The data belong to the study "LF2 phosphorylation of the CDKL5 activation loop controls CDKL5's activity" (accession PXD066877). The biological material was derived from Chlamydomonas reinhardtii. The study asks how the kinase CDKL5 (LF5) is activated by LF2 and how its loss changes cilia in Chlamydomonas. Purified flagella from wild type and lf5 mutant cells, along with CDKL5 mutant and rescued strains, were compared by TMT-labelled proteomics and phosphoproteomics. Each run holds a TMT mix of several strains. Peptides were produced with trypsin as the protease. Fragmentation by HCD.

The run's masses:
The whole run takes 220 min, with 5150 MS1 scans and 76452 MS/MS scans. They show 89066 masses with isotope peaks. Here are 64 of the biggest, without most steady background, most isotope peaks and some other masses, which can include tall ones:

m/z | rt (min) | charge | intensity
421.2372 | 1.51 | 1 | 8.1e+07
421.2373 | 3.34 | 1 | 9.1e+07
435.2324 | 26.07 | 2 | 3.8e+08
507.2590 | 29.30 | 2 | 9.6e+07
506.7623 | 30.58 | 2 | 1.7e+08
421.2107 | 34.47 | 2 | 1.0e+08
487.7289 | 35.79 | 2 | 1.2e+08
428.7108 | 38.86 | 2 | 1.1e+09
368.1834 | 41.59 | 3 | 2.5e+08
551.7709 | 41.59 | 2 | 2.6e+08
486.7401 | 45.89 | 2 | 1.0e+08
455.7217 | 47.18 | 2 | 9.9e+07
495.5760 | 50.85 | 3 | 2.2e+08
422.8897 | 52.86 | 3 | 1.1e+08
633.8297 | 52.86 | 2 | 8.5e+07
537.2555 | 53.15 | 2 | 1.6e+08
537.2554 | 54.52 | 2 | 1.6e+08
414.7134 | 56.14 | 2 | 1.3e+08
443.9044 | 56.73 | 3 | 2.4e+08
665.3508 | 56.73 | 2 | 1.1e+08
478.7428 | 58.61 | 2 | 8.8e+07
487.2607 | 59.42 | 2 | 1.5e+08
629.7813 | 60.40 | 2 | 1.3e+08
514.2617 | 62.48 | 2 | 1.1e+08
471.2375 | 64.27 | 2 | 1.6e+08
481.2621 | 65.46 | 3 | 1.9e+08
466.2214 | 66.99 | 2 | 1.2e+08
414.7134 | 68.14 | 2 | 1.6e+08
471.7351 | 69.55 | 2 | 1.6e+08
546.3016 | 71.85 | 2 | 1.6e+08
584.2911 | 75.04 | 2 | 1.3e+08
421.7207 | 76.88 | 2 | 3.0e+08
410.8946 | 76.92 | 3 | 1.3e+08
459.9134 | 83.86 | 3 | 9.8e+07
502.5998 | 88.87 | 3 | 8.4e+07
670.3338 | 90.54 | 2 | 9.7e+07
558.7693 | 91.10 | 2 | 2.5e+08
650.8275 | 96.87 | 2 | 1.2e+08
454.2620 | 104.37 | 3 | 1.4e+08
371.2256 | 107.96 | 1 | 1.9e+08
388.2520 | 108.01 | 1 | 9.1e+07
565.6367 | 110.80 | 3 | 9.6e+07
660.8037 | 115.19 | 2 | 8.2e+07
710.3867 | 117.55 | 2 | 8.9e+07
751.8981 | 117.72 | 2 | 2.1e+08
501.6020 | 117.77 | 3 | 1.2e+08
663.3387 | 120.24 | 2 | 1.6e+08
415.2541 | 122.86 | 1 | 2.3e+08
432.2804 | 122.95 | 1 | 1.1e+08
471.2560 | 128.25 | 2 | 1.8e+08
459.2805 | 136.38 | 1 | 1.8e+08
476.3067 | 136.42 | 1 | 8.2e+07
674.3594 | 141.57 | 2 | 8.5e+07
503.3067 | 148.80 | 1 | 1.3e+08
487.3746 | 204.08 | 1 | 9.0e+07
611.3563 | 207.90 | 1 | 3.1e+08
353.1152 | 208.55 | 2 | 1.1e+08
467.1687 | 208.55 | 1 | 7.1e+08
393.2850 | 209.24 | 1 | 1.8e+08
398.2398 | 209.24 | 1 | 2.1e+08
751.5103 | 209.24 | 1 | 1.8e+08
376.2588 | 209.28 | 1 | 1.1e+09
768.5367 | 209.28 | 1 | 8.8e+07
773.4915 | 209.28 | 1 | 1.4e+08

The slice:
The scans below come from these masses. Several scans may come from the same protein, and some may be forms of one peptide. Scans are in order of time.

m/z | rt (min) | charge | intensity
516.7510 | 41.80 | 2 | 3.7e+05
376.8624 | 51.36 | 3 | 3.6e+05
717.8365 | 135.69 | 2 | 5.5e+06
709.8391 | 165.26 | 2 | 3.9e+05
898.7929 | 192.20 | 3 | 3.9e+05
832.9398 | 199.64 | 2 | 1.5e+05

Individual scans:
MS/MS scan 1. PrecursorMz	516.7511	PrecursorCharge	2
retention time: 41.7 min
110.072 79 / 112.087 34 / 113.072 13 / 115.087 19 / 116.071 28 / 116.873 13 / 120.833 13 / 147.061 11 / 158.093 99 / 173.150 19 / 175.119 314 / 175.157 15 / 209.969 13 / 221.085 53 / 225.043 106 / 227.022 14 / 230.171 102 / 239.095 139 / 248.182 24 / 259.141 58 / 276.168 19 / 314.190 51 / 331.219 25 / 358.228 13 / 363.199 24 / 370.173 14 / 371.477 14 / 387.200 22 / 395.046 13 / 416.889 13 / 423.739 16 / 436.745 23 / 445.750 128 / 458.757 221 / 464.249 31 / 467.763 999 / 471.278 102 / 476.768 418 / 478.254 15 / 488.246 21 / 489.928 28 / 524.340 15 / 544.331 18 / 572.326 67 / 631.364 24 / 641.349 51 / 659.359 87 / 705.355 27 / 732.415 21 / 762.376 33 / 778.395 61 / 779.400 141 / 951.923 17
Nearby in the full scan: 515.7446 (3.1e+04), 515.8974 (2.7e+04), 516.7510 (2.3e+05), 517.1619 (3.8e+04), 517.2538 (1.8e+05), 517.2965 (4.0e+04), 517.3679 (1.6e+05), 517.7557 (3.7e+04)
Assignment: (+229.16)-TGT(+79.97)TSTR (0.80)
From: Calcium sensing receptor (CaS, Q75T33), if the peptide is right
Assignments: 112.087 is immonium R-NH3 | 158.093 is y1-NH3 | 175.119 is y1 | 230.171 is intact tag | 259.141 is y2-NH3 | 276.168 is y2 | 331.219 is b1 | 363.199 is y3 | 464.249 is y4 | 467.763 is parent-H3PO4 2+ | 471.278 is b3-H3PO4 | 572.326 is b4-H3PO4 | 659.359 is b5-H3PO4

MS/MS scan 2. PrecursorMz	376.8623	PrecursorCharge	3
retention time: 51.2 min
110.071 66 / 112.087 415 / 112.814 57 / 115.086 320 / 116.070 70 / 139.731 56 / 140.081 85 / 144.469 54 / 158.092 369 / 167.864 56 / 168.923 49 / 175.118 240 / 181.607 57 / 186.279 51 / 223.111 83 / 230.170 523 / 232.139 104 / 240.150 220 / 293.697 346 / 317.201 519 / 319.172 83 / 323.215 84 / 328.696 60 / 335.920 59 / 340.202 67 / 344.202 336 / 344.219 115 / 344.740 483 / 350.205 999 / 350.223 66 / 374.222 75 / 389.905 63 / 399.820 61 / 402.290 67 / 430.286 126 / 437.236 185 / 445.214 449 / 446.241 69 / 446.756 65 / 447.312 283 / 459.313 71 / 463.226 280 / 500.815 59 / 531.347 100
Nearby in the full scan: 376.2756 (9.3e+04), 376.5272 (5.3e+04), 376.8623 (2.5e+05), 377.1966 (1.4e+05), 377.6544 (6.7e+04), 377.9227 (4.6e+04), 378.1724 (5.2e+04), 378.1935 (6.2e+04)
Assignment: (+229.16)-SLRS(+79.97)GSGR (0.65) / (+229.16)-SLRSGS(+79.97)GR (0.10)
From: Uncharacterized protein (CHLRE_12g551503v5, A0A2K3D659), if the peptide is right
Assignments (best match): 112.087 is immonium R-NH3 | 158.092 is y1-NH3 | 175.118 is y1 | 223.111 is y5-H3PO4 2+ | 230.170 is intact tag | 232.139 is y2 | 293.697 is b3 2+ | 317.201 is b1 | 319.172 is y3 | 344.202 is parent-H3PO4 3+ | 402.290 is a2 | 430.286 is b2 | 445.214 is y5-H3PO4

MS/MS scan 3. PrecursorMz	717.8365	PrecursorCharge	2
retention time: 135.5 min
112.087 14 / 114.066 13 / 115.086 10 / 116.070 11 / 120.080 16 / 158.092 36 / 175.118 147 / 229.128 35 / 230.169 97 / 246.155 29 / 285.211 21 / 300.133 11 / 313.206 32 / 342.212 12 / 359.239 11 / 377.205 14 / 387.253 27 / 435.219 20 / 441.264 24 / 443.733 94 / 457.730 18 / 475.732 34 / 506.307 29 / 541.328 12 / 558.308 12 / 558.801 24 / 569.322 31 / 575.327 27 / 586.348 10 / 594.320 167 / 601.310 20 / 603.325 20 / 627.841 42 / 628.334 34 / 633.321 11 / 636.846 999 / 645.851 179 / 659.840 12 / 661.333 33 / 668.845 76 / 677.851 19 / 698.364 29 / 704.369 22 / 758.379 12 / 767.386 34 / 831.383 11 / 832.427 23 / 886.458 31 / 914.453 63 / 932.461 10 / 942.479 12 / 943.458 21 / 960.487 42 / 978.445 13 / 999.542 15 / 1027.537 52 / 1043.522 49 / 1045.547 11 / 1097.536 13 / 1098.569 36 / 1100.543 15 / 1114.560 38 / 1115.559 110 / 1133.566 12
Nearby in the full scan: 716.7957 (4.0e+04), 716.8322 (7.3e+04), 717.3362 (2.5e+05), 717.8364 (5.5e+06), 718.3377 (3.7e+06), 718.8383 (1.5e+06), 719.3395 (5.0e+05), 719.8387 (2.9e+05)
Assignment: (+229.16)-M(+15.99)QQES(+79.97)FLAR (0.99)
From: Uncharacterized protein (CHLRE_12g551503v5, A0A2K3D659)
Assignments: 112.087 is immonium R-NH3 | 120.080 is immonium F | 158.092 is y1-NH3 | 175.118 is y1 | 229.128 is y2-NH3 | 230.169 is intact tag | 246.155 is y2 | 342.212 is y3-NH3 | 359.239 is y3 | 377.205 is b1 | 441.264 is b2-CH4SO | 506.307 is y4 | 569.322 is b3-CH4SO | 575.327 is y5-H3PO4 | 633.321 is b3 | 668.845 is parent-H3PO4 2+ | 698.364 is b4-CH4SO | 704.369 is y6-H3PO4 | 831.383 is b5-H3PO4 | 832.427 is y7-H3PO4 | 960.487 is y8-H3PO4 | 978.445 is b6-H3PO4

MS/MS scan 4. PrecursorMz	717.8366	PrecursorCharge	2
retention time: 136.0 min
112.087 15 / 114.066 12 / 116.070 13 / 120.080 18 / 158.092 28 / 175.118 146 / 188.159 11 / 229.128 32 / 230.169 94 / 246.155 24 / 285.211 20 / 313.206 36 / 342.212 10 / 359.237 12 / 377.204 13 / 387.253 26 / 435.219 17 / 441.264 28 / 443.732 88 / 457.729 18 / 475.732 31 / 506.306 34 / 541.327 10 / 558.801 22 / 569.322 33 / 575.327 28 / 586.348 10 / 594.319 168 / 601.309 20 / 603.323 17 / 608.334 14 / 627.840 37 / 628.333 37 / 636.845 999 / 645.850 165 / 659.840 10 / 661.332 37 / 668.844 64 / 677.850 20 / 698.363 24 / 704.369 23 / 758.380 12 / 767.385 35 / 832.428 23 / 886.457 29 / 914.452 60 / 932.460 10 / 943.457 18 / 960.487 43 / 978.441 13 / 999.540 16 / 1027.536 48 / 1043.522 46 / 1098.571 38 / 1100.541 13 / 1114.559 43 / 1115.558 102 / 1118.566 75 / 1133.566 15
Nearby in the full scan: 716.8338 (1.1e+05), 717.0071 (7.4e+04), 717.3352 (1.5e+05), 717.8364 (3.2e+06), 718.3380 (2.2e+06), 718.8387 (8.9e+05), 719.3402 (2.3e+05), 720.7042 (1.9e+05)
The same precursor as scan 3. Recurring here: scan 3's b1, y1, y2, y3 and y4.
Assignment: (+229.16)-M(+15.99)QQES(+79.97)FLAR (0.99)
From: Uncharacterized protein (CHLRE_12g551503v5, A0A2K3D659)
Assignments: 112.087 is immonium R-NH3 | 120.080 is immonium F | 158.092 is y1-NH3 | 175.118 is y1 | 229.128 is y2-NH3 | 230.169 is intact tag | 246.155 is y2 | 342.212 is y3-NH3 | 359.237 is y3 | 377.204 is b1 | 441.264 is b2-CH4SO | 506.306 is y4 | 569.322 is b3-CH4SO | 575.327 is y5-H3PO4 | 668.844 is parent-H3PO4 2+ | 698.363 is b4-CH4SO | 704.369 is y6-H3PO4 | 832.428 is y7-H3PO4 | 960.487 is y8-H3PO4

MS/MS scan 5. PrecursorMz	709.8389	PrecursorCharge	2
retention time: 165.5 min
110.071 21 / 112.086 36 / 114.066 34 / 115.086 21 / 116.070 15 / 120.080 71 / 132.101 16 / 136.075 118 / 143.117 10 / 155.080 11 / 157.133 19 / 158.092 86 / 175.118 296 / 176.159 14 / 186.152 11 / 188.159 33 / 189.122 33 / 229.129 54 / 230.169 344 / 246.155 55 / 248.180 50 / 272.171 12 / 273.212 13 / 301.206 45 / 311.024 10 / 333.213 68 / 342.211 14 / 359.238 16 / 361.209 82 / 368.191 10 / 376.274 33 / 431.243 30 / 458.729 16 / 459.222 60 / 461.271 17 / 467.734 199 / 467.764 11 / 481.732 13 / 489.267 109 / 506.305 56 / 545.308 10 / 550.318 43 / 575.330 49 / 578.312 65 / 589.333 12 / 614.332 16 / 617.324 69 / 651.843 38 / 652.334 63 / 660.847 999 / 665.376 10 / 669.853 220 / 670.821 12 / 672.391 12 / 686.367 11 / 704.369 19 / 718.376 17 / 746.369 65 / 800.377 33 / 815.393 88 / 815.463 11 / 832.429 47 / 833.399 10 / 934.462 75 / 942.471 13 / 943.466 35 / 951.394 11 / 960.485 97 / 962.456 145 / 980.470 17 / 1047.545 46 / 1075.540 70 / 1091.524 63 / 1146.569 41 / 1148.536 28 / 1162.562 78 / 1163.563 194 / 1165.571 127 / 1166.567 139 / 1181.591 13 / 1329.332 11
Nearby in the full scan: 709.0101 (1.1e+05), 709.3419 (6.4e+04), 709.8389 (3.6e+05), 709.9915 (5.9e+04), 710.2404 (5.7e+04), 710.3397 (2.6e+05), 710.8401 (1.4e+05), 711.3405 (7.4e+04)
Relative to scan 3, the neutral mass is about 16.00 Da lighter. Recurring here: scan 3's y1, y2, y3 and y4. Moved by the same mass: that scan's b1 to 361.209, b3 to 617.324.
Assignment: (+229.16)-MQQES(+79.97)FLAR (0.99)
From: Uncharacterized protein (CHLRE_12g551503v5, A0A2K3D659)
Assignments: 112.086 is immonium R-NH3 | 120.080 is immonium F | 158.092 is y1-NH3 | 175.118 is y1 | 229.129 is y2-NH3 | 230.169 is intact tag | 246.155 is y2 | 333.213 is a1 | 342.211 is y3-NH3 | 359.238 is y3 | 361.209 is b1 | 461.271 is a2 | 489.267 is b2 | 506.305 is y4 | 575.330 is y5-H3PO4 | 589.333 is a3 | 617.324 is b3 | 660.847 is parent-H3PO4 2+ | 704.369 is y6-H3PO4 | 718.376 is a4 | 746.369 is b4 | 815.393 is b5-H3PO4 | 832.429 is y7-H3PO4 | 960.485 is y8-H3PO4 | 962.456 is b6-H3PO4 | 1075.540 is b7-H3PO4 | 1146.569 is b8-H3PO4

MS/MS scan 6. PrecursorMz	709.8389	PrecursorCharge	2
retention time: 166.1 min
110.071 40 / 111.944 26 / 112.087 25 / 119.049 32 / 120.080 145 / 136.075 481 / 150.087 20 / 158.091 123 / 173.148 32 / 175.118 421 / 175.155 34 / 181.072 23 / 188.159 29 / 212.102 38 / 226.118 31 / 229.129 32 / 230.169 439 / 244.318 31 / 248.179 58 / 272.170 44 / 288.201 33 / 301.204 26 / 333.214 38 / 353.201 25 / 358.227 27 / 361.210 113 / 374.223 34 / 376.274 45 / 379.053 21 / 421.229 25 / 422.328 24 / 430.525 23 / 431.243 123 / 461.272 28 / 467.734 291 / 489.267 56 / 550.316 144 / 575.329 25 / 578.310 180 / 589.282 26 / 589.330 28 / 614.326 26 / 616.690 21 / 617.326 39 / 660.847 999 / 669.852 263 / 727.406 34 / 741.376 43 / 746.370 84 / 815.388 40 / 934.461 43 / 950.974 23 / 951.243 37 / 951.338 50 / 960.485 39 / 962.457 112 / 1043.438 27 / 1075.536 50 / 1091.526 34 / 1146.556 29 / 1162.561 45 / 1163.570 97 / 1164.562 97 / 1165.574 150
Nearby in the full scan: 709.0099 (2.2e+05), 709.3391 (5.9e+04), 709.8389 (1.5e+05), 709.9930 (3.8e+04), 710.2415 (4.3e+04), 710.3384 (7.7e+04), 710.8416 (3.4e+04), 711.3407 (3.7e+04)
Same precursor as scan 5. Shared peaks include that scan's b1, b2, b3, b4 and y1.
Assignment: (+229.16)-MQQES(+79.97)FLAR (0.99)
From: Uncharacterized protein (CHLRE_12g551503v5, A0A2K3D659)
Assignments: 112.087 is immonium R-NH3 | 120.080 is immonium F | 158.091 is y1-NH3 | 175.118 is y1 | 229.129 is y2-NH3 | 230.169 is intact tag | 333.214 is a1 | 361.210 is b1 | 461.272 is a2 | 489.267 is b2 | 575.329 is y5-H3PO4 | 589.330 is a3 | 617.326 is b3 | 660.847 is parent-H3PO4 2+ | 746.370 is b4 | 815.388 is b5-H3PO4 | 960.485 is y8-H3PO4 | 962.457 is b6-H3PO4 | 1075.536 is b7-H3PO4

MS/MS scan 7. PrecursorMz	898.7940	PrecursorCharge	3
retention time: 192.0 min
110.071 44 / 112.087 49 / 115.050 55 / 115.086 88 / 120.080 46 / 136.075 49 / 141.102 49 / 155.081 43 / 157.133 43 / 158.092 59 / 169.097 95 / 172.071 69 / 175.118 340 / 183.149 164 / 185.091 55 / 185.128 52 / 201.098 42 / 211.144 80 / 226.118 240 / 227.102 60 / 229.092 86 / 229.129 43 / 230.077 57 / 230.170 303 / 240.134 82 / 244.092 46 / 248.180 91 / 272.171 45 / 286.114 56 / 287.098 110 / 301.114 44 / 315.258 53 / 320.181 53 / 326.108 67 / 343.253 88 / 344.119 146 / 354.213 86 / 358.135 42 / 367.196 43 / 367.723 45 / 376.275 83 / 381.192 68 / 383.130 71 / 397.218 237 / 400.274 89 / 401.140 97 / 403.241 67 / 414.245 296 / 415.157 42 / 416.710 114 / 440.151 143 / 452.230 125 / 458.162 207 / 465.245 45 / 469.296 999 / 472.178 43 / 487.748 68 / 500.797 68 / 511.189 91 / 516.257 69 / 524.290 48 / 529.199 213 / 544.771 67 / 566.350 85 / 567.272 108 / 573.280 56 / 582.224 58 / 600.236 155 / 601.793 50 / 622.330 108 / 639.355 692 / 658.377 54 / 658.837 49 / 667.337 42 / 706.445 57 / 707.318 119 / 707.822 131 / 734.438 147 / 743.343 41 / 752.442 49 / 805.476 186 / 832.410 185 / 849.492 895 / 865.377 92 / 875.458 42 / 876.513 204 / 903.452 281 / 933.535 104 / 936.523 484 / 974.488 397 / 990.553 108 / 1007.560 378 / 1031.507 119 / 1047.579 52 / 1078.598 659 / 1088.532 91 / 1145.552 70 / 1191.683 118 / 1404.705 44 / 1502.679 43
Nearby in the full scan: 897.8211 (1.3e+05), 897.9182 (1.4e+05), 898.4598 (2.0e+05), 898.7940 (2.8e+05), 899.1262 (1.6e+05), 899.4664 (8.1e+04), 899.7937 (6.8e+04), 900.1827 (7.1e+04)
Assignment: (+229.16)-LGS(+79.97)PPAAAGGGGGGDAIAASPIPQPAAR with an M+1 precursor (0.99)
From: EF-hand domain-containing protein (CHLRE_13g604050v5, A0A2K3D1D4)
Assignments: 112.087 is immonium R-NH3 | 115.050 is internal-GG | 141.102 is internal-PA-CO | 157.133 is internal-AI-CO | 158.092 is y1-NH3 | 169.097 is internal-PA | 172.071 is internal-GGG | 175.118 is y1 | 183.149 is internal-PI-CO | 185.091 is internal-SP | 185.128 is internal-AI | 211.144 is internal-PI | 226.118 is internal-PQ | 229.092 is internal-GGGG | 229.129 is y2-NH3 | 230.077 is internal-GGD | 230.170 is intact tag | 240.134 is internal-PAA | 244.092 is internal-GDA | 287.098 is internal-GGGD | 301.114 is internal-GGDA | 315.258 is a1 | 320.181 is y6 2+ | 343.253 is b1 | 397.218 is y4-NH3 | 400.274 is b2 | 414.245 is y4 | 465.245 is internal-PQPAA | 469.296 is b3-H3PO4 | 566.350 is b4-H3PO4 | 567.272 is b3 | 622.330 is y6-NH3 | 639.355 is y6 | 734.438 is b6-H3PO4 | 752.442 is y7 | 805.476 is b7-H3PO4 | 832.410 is b6 | 849.492 is y8 | 875.458 is a7 | 876.513 is b8-H3PO4 | 903.452 is b7 | 933.535 is b9-H3PO4 | 936.523 is y9 | 974.488 is b8 | 990.553 is b10-H3PO4 | 1007.560 is y10 | 1031.507 is b9 | 1047.579 is b11-H3PO4 | 1078.598 is y11 | 1088.532 is b10 | 1145.552 is b11 | 1191.683 is y12 | 1404.705 is b16-H3PO4 | 1502.679 is b16

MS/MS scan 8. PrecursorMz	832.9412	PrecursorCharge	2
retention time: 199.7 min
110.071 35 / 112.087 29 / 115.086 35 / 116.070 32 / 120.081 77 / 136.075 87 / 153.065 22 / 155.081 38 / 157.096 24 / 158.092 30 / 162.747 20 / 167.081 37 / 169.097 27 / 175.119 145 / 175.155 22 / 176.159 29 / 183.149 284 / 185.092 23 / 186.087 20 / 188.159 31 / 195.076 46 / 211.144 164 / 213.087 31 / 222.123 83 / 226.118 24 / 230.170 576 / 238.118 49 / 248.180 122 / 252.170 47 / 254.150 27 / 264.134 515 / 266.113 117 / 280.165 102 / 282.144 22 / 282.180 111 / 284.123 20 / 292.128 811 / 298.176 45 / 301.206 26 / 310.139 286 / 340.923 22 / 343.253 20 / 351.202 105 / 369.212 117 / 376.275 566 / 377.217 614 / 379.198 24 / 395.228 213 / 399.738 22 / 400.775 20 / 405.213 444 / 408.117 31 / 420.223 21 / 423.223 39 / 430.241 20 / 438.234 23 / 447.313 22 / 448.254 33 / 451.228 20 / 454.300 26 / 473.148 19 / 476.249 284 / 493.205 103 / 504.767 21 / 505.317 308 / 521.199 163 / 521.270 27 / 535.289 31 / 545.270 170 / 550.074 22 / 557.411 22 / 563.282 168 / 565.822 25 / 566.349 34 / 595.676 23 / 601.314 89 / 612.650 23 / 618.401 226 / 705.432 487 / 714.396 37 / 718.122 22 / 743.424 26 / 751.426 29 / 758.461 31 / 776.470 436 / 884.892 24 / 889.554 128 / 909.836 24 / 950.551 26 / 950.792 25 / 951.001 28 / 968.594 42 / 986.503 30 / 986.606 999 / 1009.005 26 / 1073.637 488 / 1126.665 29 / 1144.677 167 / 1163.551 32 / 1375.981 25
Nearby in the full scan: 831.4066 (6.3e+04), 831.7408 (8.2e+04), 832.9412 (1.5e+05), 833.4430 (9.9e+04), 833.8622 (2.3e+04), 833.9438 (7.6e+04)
Assignment: (+42.01)-TS(+79.97)PLASPLASLEK(+229.16) (0.95)
From: Uncharacterized protein (CHLRE_12g551503v5, A0A2K3D659)
Assignments: 116.070 is a1 | 213.087 is b2-H3PO4 | 230.170 is intact tag | 280.165 is internal-SPL-H2O | 282.180 is internal-PLA | 298.176 is internal-SPL | 310.139 is b3-H3PO4 | 369.212 is internal-PLAS | 376.275 is y1 | 408.117 is b3 | 423.223 is b4-H3PO4 | 493.205 is a4 | 505.317 is y2 | 521.199 is b4 | 618.401 is y3 | 705.432 is y4 | 758.461 is y5-H2O | 776.470 is y5 | 889.554 is y6 | 968.594 is y7-H2O | 986.606 is y7 | 1073.637 is y8 | 1126.665 is y9-H2O | 1144.677 is y9

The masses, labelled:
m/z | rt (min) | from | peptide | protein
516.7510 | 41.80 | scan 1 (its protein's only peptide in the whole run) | (+229.16)-TGT(+79.97)TSTR (uncertain) | CaS, if the peptide is right (rests on one peptide)
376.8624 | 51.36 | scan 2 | (+229.16)-SLRS(+79.97)GSGR (uncertain) | Uncharacterized protein (A0A2K3D659), if the peptide is right
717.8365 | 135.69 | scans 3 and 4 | (+229.16)-M(+15.99)QQES(+79.97)FLAR | Uncharacterized protein (A0A2K3D659)
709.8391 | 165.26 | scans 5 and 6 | (+229.16)-MQQES(+79.97)FLAR | Uncharacterized protein (A0A2K3D659)
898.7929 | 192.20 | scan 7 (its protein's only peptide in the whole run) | (+229.16)-LGS(+79.97)PPAAAGGGGGGDAIAASPIPQPAAR with an M+1 precursor | EF-hand domain-containing protein (A0A2K3D1D4) (rests on one peptide)
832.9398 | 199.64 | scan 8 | (+42.01)-TS(+79.97)PLASPLASLEK(+229.16) | Uncharacterized protein (A0A2K3D659)

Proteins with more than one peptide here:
- Scans 3, 4, 5, 6 and 8: 2 peptides of Uncharacterized protein (CHLRE_12g551503v5, A0A2K3D659). These scans cover residues 2-14 and 619-627 of its 827 residues. Scan 2 may belong here too.